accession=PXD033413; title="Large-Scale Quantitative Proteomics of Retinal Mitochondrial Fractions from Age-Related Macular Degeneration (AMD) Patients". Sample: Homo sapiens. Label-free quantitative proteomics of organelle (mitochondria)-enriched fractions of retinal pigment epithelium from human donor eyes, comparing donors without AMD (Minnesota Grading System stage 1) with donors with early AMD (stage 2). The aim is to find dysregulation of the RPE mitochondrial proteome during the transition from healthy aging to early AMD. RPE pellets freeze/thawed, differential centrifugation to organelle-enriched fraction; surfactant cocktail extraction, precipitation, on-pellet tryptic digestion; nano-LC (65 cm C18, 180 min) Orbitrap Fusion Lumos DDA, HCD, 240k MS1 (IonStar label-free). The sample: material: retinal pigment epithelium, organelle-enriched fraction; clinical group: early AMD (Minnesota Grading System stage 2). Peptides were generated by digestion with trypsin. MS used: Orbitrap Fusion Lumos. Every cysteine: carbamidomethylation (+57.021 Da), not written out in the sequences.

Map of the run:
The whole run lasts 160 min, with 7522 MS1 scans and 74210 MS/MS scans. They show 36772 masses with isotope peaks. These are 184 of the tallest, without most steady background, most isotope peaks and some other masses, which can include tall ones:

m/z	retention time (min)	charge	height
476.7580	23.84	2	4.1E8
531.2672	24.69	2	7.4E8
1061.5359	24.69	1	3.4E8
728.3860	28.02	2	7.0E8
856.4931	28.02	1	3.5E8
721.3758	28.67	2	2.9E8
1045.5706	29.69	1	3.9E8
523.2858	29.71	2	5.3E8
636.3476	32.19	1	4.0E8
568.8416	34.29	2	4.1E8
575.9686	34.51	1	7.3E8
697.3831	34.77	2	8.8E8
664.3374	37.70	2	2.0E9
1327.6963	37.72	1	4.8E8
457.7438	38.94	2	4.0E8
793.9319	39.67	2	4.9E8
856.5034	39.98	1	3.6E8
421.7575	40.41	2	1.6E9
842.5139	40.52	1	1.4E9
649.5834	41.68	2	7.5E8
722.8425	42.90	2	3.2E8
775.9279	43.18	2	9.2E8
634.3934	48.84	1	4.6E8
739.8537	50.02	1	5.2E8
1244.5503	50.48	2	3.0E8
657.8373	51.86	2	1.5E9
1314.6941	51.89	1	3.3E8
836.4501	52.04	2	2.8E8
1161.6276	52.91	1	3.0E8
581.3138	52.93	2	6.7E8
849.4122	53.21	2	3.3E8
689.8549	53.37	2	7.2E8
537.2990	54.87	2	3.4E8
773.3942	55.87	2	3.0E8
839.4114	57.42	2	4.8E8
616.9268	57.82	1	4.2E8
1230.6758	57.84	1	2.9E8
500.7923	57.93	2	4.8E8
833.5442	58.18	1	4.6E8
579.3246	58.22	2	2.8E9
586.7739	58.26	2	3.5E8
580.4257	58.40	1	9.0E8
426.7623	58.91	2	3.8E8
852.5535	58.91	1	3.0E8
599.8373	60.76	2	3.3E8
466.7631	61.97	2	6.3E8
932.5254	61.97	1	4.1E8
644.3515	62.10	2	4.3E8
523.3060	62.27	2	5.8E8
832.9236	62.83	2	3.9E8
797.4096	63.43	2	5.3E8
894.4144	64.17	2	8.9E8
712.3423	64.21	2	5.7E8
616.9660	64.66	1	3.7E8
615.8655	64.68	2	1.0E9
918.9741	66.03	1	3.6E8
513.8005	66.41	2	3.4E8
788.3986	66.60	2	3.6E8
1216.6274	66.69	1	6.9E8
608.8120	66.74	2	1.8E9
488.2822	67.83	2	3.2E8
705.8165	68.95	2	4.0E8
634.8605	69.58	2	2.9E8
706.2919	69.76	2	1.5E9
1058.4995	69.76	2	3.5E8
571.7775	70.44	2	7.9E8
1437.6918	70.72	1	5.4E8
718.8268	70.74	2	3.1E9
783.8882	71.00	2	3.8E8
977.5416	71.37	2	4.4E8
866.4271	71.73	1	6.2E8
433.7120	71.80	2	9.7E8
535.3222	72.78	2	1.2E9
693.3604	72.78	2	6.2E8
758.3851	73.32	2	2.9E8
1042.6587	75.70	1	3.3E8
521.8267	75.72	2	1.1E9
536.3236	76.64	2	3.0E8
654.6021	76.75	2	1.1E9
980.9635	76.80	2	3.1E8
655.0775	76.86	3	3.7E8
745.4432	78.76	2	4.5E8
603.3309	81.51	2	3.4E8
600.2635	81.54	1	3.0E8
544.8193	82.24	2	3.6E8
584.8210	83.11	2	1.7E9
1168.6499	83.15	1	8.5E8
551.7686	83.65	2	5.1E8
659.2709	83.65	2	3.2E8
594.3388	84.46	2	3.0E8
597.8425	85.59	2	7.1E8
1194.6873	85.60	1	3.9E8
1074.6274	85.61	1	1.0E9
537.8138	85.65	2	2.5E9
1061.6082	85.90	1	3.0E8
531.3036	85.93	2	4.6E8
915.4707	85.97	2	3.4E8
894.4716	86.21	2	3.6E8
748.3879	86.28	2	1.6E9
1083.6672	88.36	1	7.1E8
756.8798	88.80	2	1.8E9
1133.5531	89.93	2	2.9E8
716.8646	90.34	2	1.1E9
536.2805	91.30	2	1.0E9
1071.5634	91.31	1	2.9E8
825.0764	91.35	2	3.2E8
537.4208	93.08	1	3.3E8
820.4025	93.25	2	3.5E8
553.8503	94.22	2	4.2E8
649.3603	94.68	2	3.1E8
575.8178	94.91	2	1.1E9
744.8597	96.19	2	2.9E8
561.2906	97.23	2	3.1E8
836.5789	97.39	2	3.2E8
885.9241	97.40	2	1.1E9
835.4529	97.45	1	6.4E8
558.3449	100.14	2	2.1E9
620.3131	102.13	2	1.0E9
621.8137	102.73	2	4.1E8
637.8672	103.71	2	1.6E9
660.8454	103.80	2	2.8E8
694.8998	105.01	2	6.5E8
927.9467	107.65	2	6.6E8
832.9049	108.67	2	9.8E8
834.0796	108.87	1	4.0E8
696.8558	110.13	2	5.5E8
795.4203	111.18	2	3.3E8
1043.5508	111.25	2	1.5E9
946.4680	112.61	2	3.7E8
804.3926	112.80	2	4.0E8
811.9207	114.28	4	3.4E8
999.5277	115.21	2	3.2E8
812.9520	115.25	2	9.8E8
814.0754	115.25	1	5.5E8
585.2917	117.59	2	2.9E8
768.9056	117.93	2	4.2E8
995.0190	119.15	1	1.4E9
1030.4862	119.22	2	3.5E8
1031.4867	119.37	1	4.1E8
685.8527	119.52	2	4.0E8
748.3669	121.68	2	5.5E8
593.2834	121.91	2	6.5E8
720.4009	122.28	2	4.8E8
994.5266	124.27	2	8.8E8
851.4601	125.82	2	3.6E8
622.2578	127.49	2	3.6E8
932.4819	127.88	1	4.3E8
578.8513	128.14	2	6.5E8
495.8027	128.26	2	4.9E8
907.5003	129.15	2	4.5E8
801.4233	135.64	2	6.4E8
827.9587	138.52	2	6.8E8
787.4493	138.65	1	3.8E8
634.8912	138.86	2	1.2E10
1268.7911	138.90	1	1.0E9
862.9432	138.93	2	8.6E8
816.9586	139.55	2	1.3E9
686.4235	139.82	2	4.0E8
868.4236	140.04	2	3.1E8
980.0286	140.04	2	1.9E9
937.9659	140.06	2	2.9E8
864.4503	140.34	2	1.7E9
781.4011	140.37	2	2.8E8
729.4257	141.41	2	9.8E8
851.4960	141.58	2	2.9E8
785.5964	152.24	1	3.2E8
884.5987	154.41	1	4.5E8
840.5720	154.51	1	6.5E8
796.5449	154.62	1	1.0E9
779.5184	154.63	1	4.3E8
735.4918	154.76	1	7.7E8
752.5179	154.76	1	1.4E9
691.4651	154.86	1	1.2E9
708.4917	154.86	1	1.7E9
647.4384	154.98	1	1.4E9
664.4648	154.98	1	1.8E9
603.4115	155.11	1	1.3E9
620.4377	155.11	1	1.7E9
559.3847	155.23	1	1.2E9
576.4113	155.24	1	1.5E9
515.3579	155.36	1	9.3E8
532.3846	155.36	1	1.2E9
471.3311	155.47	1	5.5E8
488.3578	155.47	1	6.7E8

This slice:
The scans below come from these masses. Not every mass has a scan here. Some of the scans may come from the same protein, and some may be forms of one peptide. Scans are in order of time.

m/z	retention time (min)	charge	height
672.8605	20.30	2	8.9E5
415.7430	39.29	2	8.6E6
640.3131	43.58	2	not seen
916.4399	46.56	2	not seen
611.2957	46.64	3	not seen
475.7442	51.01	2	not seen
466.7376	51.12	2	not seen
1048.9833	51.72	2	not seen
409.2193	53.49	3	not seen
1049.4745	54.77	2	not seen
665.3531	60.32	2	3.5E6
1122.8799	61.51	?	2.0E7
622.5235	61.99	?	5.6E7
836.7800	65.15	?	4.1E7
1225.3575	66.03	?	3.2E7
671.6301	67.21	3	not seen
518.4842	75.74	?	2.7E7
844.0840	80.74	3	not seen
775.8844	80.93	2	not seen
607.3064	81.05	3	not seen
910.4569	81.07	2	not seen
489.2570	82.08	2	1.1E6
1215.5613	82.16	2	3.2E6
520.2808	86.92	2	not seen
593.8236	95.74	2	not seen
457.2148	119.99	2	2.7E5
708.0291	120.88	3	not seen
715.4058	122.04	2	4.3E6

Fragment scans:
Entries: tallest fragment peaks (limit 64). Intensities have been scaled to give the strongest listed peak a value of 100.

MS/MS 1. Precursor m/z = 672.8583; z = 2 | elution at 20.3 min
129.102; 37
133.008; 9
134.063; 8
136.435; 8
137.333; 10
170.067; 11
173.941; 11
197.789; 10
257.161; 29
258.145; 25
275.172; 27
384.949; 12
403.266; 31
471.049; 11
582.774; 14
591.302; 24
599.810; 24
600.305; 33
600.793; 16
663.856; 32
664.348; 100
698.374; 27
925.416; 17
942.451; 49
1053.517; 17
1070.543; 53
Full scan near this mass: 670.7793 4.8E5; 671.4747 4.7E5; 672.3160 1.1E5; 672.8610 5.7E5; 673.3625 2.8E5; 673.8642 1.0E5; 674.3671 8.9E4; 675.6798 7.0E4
Suggested sequence: EQLQTVQDKAGK, very likely
Identified fragments:
y1-H2O: 129.102
y3-H2O: 257.161
y3-NH3: 258.145
y3: 275.172
y4: 403.266
b11-NH3++: 591.302
b11++: 599.810
b5: 600.305
prec-H2O++: 663.856
prec-NH3++: 664.348
b8-NH3: 925.416
b8: 942.451
b9-NH3: 1053.517
b9: 1070.543

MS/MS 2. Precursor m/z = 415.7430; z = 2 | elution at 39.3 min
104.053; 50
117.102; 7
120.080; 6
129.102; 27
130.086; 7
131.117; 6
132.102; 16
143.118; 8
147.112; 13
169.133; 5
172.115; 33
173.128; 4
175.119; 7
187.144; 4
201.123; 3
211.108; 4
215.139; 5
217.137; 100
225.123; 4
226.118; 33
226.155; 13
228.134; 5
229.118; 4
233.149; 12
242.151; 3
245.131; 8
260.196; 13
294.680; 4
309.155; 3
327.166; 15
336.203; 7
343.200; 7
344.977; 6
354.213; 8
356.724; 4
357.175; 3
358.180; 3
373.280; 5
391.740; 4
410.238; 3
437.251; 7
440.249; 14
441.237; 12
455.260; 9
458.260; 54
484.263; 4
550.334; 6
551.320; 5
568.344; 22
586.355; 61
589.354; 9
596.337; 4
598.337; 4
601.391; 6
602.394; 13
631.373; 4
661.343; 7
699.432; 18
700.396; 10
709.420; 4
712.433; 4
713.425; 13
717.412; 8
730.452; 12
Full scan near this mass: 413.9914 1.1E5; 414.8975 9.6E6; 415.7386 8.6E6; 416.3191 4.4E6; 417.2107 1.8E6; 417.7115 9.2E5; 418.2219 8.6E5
Suggested sequence: MIKPQTL, very likely
Identified fragments:
immonium M: 104.053
y1: 132.102
y2-H2O: 215.139
a2: 217.137
int. PQ: 226.118
int. KP: 226.155
y2: 233.149
b2: 245.131
int. PQT-H2O: 309.155
int. PQT: 327.166
y3-H2O: 343.200
int. KPQ: 354.213
y4-H2O: 440.249
y4-NH3: 441.237
int. KPQT: 455.260
y4: 458.260
y5-H2O: 568.344
y5: 586.355
b5: 598.337
y6: 699.432

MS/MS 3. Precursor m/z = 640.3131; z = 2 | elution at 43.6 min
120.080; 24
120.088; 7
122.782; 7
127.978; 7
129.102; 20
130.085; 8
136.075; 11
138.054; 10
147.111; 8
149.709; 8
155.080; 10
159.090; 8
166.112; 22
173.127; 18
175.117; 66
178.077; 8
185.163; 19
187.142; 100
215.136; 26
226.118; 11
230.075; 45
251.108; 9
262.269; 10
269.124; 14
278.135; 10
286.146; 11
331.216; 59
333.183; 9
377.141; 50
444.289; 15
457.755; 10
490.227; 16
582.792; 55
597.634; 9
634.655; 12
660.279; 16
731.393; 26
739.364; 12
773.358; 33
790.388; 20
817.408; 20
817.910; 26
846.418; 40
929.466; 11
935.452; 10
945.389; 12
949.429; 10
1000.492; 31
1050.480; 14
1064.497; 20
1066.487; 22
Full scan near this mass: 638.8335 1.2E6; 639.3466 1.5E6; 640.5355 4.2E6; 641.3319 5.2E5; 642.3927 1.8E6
Suggested sequence: DNFIICADRR, near certain
Identified fragments:
immonium F: 120.080
y1: 175.117
b2: 230.075
y2: 331.216
b3: 377.141
b4: 490.227
y9++: 582.792
y5-NH3: 660.279
y6-NH3: 773.358
y6: 790.388

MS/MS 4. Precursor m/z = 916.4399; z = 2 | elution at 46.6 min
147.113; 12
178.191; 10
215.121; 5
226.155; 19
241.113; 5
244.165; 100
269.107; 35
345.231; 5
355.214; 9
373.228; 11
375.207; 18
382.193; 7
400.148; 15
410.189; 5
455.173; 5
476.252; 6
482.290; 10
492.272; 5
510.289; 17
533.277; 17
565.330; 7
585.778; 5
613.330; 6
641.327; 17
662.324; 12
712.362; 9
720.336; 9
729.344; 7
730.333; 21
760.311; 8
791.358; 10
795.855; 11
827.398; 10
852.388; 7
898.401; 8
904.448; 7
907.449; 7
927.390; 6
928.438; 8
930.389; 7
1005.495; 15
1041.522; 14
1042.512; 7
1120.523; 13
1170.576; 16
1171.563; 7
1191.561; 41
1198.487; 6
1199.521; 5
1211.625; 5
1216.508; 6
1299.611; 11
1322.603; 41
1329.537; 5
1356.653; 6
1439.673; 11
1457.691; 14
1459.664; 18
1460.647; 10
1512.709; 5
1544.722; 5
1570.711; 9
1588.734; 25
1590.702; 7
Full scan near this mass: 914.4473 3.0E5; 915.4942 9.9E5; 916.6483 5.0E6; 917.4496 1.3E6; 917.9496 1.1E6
Suggested sequence: KLMHMADTIEEGTMPK, near certain
Identified fragments:
y1: 147.113
y2-H2O: 226.155
int. MH-CO: 241.113
y2: 244.165
int. MH: 269.107
a3: 345.231
b3-H2O: 355.214
b3: 373.228
y3: 375.207
int. LMH: 382.193
int. MHM: 400.148
int. HMAD: 455.173
y4: 476.252
a4: 482.290
b4-H2O: 492.272
b4: 510.289
y5: 533.277
b10++: 585.778
a5: 613.330
b5: 641.327
y6: 662.324
b6: 712.362
b13-H2O++: 720.336
b13++: 729.344
y13++: 730.333
y7: 791.358
y14++: 795.855
b7: 827.398
y15++: 852.388
y8: 904.448
prec-H2O++: 907.449
b8: 928.438
y9: 1005.495
b9: 1041.522
y10: 1120.523
b10: 1170.576
y11: 1191.561
b11: 1299.611
y12: 1322.603
b12: 1356.653
b13-H2O: 1439.673
b13: 1457.691
y13: 1459.664
b14-H2O: 1570.711
b14: 1588.734
y14: 1590.702

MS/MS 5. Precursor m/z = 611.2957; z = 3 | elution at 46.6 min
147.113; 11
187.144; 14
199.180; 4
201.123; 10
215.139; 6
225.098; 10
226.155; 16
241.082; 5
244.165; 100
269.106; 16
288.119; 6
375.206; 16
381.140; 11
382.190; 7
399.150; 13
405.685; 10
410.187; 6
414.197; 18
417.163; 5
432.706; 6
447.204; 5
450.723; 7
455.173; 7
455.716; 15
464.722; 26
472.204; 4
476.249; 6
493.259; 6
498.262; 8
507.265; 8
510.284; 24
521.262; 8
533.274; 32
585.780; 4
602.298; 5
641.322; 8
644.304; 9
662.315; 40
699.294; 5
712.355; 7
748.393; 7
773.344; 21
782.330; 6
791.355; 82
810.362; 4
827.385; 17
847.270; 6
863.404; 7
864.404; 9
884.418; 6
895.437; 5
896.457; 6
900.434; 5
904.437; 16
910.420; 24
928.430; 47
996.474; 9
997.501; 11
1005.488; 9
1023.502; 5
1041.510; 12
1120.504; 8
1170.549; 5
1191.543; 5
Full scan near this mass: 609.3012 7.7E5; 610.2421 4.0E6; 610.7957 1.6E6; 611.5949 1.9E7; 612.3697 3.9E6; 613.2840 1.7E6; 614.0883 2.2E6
The same neutral mass as scan 4, in a different charge state and at about the same time. Recurring here: that scan's y4, y5, y6, y7, y8, y9, y10 and y11.
Suggested sequence: KLMHMADTIEEGTMPK, near certain
Identified fragments:
y1: 147.113
int. TI-CO: 187.144
int. TI: 215.139
y2-H2O: 226.155
y2: 244.165
int. MH: 269.106
int. ADT: 288.119
y3: 375.206
int. LMH: 382.190
b7-NH3++: 405.685
b7++: 414.197
b8-H2O++: 455.716
b8++: 464.722
y4: 476.249
b4-NH3: 493.259
b4: 510.284
b9++: 521.262
y5: 533.274
b10++: 585.780
b5: 641.322
y6-H2O: 644.304
y6: 662.315
b6: 712.355
y7-H2O: 773.344
y7: 791.355
b7-NH3: 810.362
b7: 827.385
a8: 900.434
y8: 904.437
b8-H2O: 910.420
b8: 928.430
y9: 1005.488
b9-H2O: 1023.502
b9: 1041.510
y10: 1120.504
b10: 1170.549
y11: 1191.543

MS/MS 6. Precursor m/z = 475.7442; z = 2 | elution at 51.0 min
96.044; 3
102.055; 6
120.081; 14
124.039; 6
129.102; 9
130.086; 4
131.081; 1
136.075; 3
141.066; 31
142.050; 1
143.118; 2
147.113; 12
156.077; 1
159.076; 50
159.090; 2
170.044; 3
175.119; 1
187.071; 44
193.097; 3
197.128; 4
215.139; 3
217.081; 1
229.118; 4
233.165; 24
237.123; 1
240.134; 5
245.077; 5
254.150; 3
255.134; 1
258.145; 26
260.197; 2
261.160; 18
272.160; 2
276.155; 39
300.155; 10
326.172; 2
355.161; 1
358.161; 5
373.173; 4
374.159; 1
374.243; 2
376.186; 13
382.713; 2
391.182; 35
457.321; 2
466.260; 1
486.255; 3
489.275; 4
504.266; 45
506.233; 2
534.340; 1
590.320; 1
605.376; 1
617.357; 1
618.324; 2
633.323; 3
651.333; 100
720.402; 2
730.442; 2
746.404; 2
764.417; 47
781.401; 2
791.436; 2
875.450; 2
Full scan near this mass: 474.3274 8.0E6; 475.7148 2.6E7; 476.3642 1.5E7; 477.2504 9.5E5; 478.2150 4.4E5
Suggested sequence: GEIFLDEK, near certain
Identified fragments:
immonium E: 102.055
immonium F: 120.081
y1-H2O: 129.102
y1-NH3: 130.086
y1: 147.113
a2: 159.076
b2: 187.071
int. DE-CO: 217.081
int. LD: 229.118
int. IF-CO: 233.165
int. DE: 245.077
y2-H2O: 258.145
int. IF: 261.160
a3: 272.160
y2: 276.155
b3: 300.155
y5++: 326.172
int. LDE: 358.161
y3-H2O: 373.173
y3-NH3: 374.159
int. IFL: 374.243
int. FLD: 376.186
y6++: 382.713
y3: 391.182
y4-H2O: 486.255
y4: 504.266
y5-H2O: 633.323
y5: 651.333
y6-H2O: 746.404
y6: 764.417
y7-H2O: 875.450

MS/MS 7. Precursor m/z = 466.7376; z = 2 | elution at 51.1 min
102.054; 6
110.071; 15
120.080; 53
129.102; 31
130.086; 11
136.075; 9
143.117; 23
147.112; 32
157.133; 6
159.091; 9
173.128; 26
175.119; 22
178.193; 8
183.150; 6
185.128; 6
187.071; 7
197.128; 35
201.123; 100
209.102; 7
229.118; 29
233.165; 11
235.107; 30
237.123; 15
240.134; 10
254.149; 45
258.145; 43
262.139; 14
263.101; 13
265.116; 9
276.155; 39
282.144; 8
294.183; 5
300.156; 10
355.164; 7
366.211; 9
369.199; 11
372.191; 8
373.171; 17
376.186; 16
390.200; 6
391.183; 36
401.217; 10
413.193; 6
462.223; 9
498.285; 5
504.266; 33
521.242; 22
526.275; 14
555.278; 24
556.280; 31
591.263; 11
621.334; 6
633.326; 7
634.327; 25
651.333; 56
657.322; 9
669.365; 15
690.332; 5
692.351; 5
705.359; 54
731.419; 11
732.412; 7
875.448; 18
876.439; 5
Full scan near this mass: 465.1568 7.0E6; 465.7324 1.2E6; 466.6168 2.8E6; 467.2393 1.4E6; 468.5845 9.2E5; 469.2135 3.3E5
Compared with scan 6, this peptide measures about 18.01 Da lighter. Shared peaks include that scan's y1, y2, y3, y4 and y5. Shifted by that mass: that scan's b3 to 282.144.
Suggested sequence: GE[-18.0106]IFLDEK, likely
Identified fragments:
immonium E: 102.054
immonium F: 120.080
y1-H2O: 129.102
y1-NH3: 130.086
y1: 147.112
a3: 254.149
y2-H2O: 258.145
y2: 276.155
b3: 282.144
int. E[-18.0106]IF: 372.191
y3-H2O: 373.171
int. FLD: 376.186
y3: 391.183
y4: 504.266
y5-H2O: 633.326
y5: 651.333
b6: 657.322
y7: 875.448

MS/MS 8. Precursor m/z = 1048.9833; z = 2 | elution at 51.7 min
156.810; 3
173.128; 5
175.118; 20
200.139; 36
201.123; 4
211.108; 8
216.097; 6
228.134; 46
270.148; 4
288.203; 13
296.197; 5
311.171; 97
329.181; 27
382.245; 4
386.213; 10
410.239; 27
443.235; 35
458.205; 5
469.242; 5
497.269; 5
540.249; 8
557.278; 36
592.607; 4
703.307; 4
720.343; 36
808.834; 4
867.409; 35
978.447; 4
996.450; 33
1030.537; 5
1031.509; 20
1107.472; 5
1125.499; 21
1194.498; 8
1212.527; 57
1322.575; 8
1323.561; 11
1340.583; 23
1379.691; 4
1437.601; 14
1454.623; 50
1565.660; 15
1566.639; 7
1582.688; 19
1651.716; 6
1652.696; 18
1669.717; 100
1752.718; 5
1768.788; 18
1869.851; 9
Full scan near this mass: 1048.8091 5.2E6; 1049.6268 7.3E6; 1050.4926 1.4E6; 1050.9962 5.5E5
Suggested sequence: NLTVSQNQSEEFYNGPNR, near certain
Identified fragments:
int. TV-CO: 173.128
y1: 175.118
a2: 200.139
int. TV: 201.123
b2-NH3: 211.108
int. SQ: 216.097
b2: 228.134
b3-H2O: 311.171
b3: 329.181
y3: 386.213
b4-H2O: 410.239
y4: 443.235
b5-H2O: 497.269
y5-NH3: 540.249
y5: 557.278
y6: 720.343
y7: 867.409
y8-H2O: 978.447
y8: 996.450
y9: 1125.499
y10: 1212.527
y11-H2O: 1322.575
y11-NH3: 1323.561
y11: 1340.583
y12-NH3: 1437.601
y12: 1454.623
y13-NH3: 1565.660
y13: 1582.688
y14-H2O: 1651.716
y14-NH3: 1652.696
y14: 1669.717
y15: 1768.788

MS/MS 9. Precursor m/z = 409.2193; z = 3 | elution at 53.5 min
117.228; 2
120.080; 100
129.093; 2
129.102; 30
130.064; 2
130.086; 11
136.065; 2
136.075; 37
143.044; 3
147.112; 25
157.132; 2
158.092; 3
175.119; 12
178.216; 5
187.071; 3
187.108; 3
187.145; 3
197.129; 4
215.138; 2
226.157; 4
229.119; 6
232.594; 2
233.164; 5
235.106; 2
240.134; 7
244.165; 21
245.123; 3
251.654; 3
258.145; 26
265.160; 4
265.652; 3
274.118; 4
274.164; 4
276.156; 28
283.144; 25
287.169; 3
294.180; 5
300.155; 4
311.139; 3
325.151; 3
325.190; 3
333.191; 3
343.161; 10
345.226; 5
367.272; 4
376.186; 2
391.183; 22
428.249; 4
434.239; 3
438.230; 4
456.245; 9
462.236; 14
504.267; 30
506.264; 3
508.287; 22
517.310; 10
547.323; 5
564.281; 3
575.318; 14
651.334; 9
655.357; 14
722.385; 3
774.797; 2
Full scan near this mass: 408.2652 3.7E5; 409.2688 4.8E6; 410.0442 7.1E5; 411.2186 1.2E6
Relative to scan 6, the neutral mass is about 275.16 Da heavier. Recurring here: scan 6's y1, y2, y3, y4 and y5. Moved by the same mass: scan 6's b2 to 462.236 (b4 here), b3 to 575.318 (b5 here).
Suggested sequence: FKGEIFLDEK, near certain
Identified fragments:
immonium F: 120.080
y1-H2O: 129.102
y1-NH3: 130.086
y1: 147.112
b3-H2O++: 158.092
int. GE: 187.071
int. LD: 229.119
y2-H2O: 258.145
y2: 276.156
int. GEI: 300.155
b3: 333.191
int. FLD: 376.186
y3: 391.183
int. KGEI: 428.249
a4: 434.239
y7-H2O++: 438.230
b4: 462.236
y4: 504.267
a5: 547.323
b5: 575.318
y5: 651.334
b6: 722.385

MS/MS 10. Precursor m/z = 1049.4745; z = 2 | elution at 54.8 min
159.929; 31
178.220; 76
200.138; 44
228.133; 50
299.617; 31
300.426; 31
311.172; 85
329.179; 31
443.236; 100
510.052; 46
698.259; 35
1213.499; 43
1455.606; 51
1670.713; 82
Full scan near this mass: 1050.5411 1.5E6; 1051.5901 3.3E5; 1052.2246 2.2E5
Against scan 8, this peptide measures about 0.98 Da heavier. Recurring here: scan 8's b2, b3 and y4. Shifted by that mass: scan 8's y10 to 1213.499, y12 to 1455.606, y14 to 1670.713.
Suggested sequence: NLTVSQNQSEEFYN[+0.9840]GPNR, very likely
Identified fragments:
a2: 200.138
b2: 228.133
b3-H2O: 311.172
b3: 329.179
y4: 443.236
y10: 1213.499
y12: 1455.606
y14: 1670.713

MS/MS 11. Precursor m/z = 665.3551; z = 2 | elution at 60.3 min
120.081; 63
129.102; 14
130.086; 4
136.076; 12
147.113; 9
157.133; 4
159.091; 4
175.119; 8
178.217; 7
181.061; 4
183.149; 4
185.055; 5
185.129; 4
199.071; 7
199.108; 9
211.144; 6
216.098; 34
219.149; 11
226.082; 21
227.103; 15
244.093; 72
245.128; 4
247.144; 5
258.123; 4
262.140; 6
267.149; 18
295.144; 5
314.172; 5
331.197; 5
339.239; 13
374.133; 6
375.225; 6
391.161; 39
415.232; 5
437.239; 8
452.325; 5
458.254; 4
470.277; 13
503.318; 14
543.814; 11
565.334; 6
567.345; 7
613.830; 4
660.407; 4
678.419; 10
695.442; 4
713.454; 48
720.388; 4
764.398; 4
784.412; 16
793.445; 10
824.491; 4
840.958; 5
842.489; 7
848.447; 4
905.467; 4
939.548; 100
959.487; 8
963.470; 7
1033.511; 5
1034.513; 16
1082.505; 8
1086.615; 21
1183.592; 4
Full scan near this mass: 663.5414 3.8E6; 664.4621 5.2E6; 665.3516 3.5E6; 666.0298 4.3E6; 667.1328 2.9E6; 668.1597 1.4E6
Suggested sequence: NEFPEPIKLDK, near certain
Identified fragments:
immonium F: 120.081
y1-H2O: 129.102
y1-NH3: 130.086
y1: 147.113
int. PI-CO: 183.149
int. PE-CO: 199.108
int. PI: 211.144
a2: 216.098
b2-H2O: 226.082
int. PE: 227.103
b2: 244.093
int. FP: 245.128
y2: 262.140
int. PIK: 339.239
b3-NH3: 374.133
y3: 375.225
b3: 391.161
int. PEPI: 437.239
int. PIKL: 452.325
y8++: 470.277
y4: 503.318
y9++: 543.814
int. PEPIK: 565.334
int. PEPIKL: 678.419
y6-H2O: 695.442
y6: 713.454
y7-H2O: 824.491
y7: 842.489
y8: 939.548
y9: 1086.615
b10: 1183.592

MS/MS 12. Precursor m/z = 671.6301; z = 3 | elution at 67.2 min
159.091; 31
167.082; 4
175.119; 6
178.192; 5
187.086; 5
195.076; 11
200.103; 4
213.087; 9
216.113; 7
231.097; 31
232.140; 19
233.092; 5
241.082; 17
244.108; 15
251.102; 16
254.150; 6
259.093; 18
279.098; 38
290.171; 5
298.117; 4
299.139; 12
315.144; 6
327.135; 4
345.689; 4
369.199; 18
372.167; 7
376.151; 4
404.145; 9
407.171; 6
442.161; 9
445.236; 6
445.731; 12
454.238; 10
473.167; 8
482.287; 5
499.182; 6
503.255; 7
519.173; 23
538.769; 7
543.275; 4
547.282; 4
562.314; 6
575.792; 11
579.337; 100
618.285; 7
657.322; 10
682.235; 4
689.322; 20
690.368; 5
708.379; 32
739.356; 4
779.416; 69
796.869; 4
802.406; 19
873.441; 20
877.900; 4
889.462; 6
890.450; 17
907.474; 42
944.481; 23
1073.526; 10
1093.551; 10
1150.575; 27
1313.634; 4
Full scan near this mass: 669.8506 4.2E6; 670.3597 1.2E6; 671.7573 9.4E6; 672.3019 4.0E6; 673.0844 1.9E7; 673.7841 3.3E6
Suggested sequence: EEYDYYGWQAEPLHGR, near certain
Identified fragments:
immonium W: 159.091
y1: 175.119
int. QA: 200.103
int. GW-CO: 216.113
a2: 231.097
y2: 232.140
b2-H2O: 241.082
int. GW: 244.108
int. YD-CO: 251.102
b2: 259.093
int. YD: 279.098
y5++: 290.171
int. YY-CO: 299.139
int. WQ: 315.144
int. YY: 327.135
y6-H2O++: 345.689
y3: 369.199
int. GWQ: 372.167
b3-H2O: 404.145
int. YGW: 407.171
int. YDY: 442.161
y8-H2O++: 445.236
y8-NH3++: 445.731
y8++: 454.238
y4: 482.287
int. DYYG: 499.182
b4-H2O: 519.173
y9-NH3++: 538.769
y9++: 547.282
y5-NH3: 562.314
y10++: 575.792
y5: 579.337
y11++: 657.322
b5-H2O: 682.235
y6-H2O: 690.368
y6: 708.379
y7: 779.416
y14++: 877.900
y8-H2O: 889.462
y8-NH3: 890.450
y8: 907.474
y9: 1093.551
y10: 1150.575
y11: 1313.634

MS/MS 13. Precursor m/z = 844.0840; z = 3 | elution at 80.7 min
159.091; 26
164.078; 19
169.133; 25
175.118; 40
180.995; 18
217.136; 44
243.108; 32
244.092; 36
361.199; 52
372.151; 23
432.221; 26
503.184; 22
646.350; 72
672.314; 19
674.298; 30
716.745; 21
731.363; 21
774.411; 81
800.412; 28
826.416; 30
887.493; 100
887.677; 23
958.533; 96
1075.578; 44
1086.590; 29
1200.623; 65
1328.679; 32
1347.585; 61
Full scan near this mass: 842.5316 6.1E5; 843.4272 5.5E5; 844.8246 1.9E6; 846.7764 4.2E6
Suggested sequence: unidentified

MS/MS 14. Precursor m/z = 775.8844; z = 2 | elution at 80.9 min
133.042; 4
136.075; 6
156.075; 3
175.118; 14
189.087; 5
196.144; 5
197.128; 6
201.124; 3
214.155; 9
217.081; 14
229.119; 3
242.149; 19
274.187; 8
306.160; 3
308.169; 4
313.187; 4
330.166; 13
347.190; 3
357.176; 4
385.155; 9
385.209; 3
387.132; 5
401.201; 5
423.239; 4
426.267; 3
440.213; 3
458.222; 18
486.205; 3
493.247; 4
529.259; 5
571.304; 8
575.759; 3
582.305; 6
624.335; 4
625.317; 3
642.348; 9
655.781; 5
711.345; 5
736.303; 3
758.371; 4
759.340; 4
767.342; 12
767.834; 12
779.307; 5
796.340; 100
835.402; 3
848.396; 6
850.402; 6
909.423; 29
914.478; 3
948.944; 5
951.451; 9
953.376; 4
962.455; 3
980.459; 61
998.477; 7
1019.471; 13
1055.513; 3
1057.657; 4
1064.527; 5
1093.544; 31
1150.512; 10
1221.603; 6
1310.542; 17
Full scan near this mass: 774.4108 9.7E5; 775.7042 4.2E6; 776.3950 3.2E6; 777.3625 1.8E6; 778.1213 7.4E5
Suggested sequence: TDIQIALPSGCYGR, near certain
Identified fragments:
immonium C(cam): 133.042
immonium Y: 136.075
y1: 175.118
a2: 189.087
int. DI-CO: 201.124
int. IQ-CO: 214.155
b2: 217.081
int. DI: 229.119
int. IQ: 242.149
int. QIA: 313.187
b3: 330.166
int. DIQ: 357.176
b4-H2O: 440.213
b4: 458.222
b5: 571.304
b6-H2O: 624.335
b6-NH3: 625.317
b6: 642.348
y7-NH3: 779.307
y7: 796.340
y8: 909.423
y9-H2O: 962.455
y9: 980.459
y10: 1093.544
y11: 1221.603

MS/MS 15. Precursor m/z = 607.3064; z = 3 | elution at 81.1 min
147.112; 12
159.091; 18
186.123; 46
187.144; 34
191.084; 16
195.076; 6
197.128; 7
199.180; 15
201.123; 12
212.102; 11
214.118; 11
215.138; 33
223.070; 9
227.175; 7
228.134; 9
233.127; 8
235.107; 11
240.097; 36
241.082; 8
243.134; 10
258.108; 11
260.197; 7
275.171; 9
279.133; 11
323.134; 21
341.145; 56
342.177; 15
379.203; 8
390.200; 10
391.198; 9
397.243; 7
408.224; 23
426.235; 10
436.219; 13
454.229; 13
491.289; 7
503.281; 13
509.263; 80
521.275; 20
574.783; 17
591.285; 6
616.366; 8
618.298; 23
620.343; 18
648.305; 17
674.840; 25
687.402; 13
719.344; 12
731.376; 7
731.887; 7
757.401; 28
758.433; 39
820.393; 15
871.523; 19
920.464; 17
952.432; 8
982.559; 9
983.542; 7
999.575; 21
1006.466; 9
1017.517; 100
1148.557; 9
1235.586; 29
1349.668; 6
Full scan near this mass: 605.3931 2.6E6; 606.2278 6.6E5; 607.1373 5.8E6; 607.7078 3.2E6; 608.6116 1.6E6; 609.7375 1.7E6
Suggested sequence: EQTLISMPYHVCTLK, near certain
Identified fragments:
y1: 147.112
int. TL-CO: 187.144
int. TL-H2O: 197.128
int. LI-CO: 199.180
int. IS: 201.123
int. TL: 215.138
int. LI: 227.175
b2-H2O: 240.097
b2-NH3: 241.082
b2: 258.108
y2: 260.197
b3-H2O: 341.145
y6++: 379.203
b4-H2O: 454.229
y8++: 509.263
y4: 521.275
y9++: 574.783
y10++: 618.298
y5: 620.343
y11++: 674.840
y12++: 731.376
y6: 757.401
y7: 920.464
y8: 1017.517
y9: 1148.557
y10: 1235.586

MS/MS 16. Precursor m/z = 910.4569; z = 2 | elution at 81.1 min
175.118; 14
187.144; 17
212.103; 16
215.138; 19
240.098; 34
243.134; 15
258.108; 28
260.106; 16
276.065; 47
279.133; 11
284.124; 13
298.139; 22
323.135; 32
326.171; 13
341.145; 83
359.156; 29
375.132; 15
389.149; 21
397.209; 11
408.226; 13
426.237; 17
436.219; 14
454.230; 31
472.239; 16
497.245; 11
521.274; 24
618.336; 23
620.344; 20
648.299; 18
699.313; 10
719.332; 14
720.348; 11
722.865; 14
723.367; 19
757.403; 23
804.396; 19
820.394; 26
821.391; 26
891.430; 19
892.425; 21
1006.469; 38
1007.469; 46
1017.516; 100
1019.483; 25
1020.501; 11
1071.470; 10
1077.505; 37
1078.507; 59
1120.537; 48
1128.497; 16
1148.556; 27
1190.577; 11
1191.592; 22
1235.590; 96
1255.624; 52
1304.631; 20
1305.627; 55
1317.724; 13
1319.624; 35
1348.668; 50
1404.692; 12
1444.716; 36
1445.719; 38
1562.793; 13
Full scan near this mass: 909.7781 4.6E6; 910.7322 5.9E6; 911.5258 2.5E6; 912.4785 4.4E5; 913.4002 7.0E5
Same neutral mass as scan 15, at another charge and at about the same time. Recurring here: that scan's b2, y4, y5, y6, y8, y9 and y10.
Suggested sequence: EQTLISMPYHVCTLK, near certain
Identified fragments:
b2-H2O: 240.098
b2: 258.108
b3-H2O: 341.145
b3: 359.156
b4-H2O: 454.230
b4: 472.239
y4: 521.274
y5: 620.344
y12-NH3++: 722.865
y12-NH3++ isotope: 723.367
y6: 757.403
y8: 1017.516
y9: 1148.556
y10: 1235.590
y11: 1348.668
y12-NH3: 1444.716
y12-NH3 isotope: 1445.719
y13: 1562.793

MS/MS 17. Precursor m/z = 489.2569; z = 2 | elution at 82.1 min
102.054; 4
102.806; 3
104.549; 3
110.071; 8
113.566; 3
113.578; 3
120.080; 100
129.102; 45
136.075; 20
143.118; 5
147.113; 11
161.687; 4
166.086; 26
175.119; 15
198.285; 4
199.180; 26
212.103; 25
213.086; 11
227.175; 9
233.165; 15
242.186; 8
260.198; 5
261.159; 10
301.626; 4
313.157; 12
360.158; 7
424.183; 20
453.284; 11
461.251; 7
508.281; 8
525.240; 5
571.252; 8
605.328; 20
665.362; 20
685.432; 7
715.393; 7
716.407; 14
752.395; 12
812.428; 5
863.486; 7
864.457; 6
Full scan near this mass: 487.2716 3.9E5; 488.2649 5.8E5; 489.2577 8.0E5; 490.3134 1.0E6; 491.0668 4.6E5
Suggested sequence: KIPNPDFF, very likely
Identified fragments:
immonium F: 120.080
y1: 166.086
b2: 242.186
y2: 313.157
int. PDF: 360.158
int. PNPD: 424.183
b4: 453.284
y4: 525.240
int. PNPDF: 571.252
b6: 665.362
b7: 812.428

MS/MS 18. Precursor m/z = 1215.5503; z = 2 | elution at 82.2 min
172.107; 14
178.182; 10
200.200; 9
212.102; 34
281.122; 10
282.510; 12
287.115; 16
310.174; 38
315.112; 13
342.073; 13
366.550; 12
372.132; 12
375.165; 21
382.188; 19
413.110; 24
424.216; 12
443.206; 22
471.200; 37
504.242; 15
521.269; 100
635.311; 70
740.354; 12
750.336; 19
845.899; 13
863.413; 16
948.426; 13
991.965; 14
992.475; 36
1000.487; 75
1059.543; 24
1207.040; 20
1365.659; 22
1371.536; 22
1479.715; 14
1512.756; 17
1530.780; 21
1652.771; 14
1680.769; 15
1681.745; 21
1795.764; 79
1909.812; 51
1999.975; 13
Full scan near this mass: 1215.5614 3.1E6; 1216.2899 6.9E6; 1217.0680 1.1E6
Suggested sequence: no confident match

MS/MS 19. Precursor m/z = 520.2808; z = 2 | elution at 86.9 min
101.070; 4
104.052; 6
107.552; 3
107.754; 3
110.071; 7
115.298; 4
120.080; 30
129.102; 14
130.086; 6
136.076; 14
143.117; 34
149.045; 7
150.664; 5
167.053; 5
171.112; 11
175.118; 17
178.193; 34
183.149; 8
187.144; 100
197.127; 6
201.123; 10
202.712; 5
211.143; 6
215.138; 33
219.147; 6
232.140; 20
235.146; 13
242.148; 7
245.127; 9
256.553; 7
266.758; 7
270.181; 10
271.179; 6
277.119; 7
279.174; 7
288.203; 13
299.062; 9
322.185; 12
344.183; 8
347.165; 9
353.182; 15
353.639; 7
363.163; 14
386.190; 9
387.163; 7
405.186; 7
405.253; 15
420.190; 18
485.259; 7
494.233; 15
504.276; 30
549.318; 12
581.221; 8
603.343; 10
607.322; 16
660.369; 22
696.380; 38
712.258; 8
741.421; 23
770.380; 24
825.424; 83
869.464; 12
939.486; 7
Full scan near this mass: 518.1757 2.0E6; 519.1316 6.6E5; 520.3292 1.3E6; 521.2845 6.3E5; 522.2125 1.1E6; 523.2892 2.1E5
Suggested sequence: TLEFQVFR, near certain
Identified fragments:
immonium Q: 101.070
immonium F: 120.080
y1: 175.118
a2: 187.144
b2-H2O: 197.127
b2: 215.138
y2: 322.185
b3: 344.183
y4: 549.318
y5: 696.380
y6: 825.424

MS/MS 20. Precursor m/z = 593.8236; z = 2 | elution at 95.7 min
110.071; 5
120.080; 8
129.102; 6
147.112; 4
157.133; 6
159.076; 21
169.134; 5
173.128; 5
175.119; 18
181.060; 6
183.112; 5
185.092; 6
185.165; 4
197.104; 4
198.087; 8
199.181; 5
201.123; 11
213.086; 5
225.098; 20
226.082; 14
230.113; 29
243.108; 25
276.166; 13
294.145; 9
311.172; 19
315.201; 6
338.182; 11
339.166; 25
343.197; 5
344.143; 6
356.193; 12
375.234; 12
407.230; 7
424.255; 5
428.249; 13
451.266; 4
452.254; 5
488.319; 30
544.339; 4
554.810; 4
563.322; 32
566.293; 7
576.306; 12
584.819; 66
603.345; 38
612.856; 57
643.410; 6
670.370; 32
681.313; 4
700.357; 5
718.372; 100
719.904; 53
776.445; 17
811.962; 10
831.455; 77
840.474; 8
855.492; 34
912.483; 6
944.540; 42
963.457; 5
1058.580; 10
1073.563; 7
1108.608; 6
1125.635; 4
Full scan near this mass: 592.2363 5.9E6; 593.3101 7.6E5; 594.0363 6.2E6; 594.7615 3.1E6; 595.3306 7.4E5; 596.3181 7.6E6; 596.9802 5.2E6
Suggested sequence: QNLLDDLVTR, near certain
Identified fragments:
int. VT-CO: 173.128
y1: 175.119
int. VT-H2O: 183.112
int. VT: 201.123
b2-H2O: 225.098
b2-NH3: 226.082
b2: 243.108
y2: 276.166
b3-H2O: 338.182
b3-NH3: 339.166
int. LDD: 344.143
b3: 356.193
y3: 375.234
y7-H2O++: 407.230
b4-H2O: 451.266
b4-NH3: 452.254
y4: 488.319
b5-H2O: 566.293
prec-H2O++: 584.819
y5: 603.345
b6-H2O: 681.313
y6-H2O: 700.357
y6: 718.372
y7: 831.455
y8: 944.540
y9: 1058.580

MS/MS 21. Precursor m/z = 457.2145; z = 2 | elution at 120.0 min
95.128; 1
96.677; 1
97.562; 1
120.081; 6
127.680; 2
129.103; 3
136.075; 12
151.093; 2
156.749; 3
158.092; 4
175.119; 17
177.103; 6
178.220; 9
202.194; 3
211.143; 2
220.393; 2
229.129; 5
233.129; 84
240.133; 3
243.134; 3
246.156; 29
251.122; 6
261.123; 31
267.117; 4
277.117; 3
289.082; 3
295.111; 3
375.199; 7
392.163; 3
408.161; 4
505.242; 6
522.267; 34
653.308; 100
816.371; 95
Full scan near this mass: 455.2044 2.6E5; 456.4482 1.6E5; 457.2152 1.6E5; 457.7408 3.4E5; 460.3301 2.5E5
Suggested sequence: PYMFEAR, near certain
Identified fragments:
immonium F: 120.081
immonium Y: 136.075
y1-NH3: 158.092
y1: 175.119
y2-NH3: 229.129
a2: 233.129
y2: 246.156
b2: 261.123
int. YM-CO: 267.117
int. FE: 277.117
int. YM: 295.111
y3: 375.199
b3: 392.163
int. MFE: 408.161
y4-NH3: 505.242
y4: 522.267
y5: 653.308
y6: 816.371

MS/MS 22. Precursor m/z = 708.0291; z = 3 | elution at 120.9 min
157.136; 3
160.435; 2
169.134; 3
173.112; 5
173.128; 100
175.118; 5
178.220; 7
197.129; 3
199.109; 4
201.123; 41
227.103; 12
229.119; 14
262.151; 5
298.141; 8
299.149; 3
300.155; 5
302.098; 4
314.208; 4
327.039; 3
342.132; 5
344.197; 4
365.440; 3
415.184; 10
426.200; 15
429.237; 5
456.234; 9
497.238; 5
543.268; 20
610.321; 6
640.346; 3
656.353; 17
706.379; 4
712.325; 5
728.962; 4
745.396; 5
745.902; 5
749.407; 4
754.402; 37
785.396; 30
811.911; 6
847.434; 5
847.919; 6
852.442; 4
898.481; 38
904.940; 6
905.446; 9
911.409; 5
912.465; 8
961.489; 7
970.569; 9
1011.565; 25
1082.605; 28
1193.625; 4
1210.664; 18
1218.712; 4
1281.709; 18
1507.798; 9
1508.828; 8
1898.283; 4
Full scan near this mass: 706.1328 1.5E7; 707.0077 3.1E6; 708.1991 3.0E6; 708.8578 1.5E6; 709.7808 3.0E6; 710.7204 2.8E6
Suggested sequence: SILDADPEAQALLEISGHSR, near certain
Identified fragments:
a2: 173.128
y1: 175.118
int. PE-CO: 199.109
b2: 201.123
int. PE: 227.103
int. LD: 229.119
y2: 262.151
int. PEA: 298.141
int. LDA: 300.155
int. DAD: 302.098
b3: 314.208
int. DPE: 342.132
int. LDAD: 415.184
int. PEAQ: 426.200
b4: 429.237
y4: 456.234
int. PEAQA: 497.238
y5: 543.268
int. PEAQAL: 610.321
y6: 656.353
y14-H2O++: 745.396
y14-H2O++ isotope: 745.902
y14++: 754.402
y7: 785.396
y15++: 811.911
y16++: 847.434
y8: 898.481
y17++: 904.940
y17++ isotope: 905.446
y18++: 961.489
y9: 1011.565
y10: 1082.605
y11-NH3: 1193.625
y11: 1210.664
y12: 1281.709
y14: 1507.798

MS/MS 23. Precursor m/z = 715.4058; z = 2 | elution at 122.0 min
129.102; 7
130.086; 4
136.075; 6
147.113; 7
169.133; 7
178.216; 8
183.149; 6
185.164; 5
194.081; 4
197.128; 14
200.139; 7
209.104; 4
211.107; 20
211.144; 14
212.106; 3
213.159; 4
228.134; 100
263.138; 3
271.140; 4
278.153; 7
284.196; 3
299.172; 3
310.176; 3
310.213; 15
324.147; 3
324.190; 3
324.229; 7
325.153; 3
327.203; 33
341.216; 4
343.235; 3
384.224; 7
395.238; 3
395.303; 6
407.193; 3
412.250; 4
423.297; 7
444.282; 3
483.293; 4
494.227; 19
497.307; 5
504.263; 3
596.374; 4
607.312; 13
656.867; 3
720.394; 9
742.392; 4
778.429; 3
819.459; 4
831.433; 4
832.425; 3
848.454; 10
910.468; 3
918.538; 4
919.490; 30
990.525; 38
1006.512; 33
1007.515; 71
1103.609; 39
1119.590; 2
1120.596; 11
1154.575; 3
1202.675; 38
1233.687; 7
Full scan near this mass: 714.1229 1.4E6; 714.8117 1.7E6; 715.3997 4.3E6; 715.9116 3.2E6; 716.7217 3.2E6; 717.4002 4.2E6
Suggested sequence: unidentified

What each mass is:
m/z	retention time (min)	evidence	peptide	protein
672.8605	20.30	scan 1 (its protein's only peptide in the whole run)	EQLQTVQDKAGK	ANK2 (rests on one peptide)
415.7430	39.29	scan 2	MIKPQTL	PRXL2A
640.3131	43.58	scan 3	DNFIICADRR	CANX
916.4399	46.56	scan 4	KLMHMADTIEEGTMPK	GNAT1
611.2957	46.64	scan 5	KLMHMADTIEEGTMPK	GNAT1
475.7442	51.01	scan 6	GEIFLDEK	PRXL2A
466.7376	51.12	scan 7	GE[-18.0106]IFLDEK (uncertain)	PRXL2A, if the peptide is right
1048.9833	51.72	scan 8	NLTVSQNQSEEFYNGPNR	SLC16A4
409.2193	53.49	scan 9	FKGEIFLDEK	PRXL2A
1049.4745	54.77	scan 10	NLTVSQNQSEEFYN[+0.9840]GPNR	SLC16A4
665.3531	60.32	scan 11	NEFPEPIKLDK	RAB7A
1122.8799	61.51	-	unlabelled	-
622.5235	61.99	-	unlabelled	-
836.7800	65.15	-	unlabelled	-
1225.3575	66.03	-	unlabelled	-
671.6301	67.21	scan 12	EEYDYYGWQAEPLHGR	SFRP5
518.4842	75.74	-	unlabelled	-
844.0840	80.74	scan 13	unlabelled	-
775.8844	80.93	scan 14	TDIQIALPSGCYGR	DUT
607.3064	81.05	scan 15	EQTLISMPYHVCTLK	SEC63
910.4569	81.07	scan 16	EQTLISMPYHVCTLK	SEC63
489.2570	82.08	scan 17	KIPNPDFF	CANX
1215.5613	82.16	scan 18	unlabelled	-
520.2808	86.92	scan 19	TLEFQVFR	TMEM131
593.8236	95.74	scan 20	QNLLDDLVTR	STX8
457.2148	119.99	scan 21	PYMFEAR	SND1
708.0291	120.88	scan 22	SILDADPEAQALLEISGHSR	MEAK7
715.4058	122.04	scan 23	unlabelled	-

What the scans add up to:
- Scans 2, 6 and 9: 3 peptides of Peroxiredoxin-like 2A (PRXL2A, Q9BRX8). These scans cover residues 128-137 and 218-224 of its 229 residues. Scan 7 may belong here too.
- Scans 3 and 17: 2 peptides of Calnexin (CANX, P27824). These scans cover residues 401-408 and 436-445 of its 592 residues.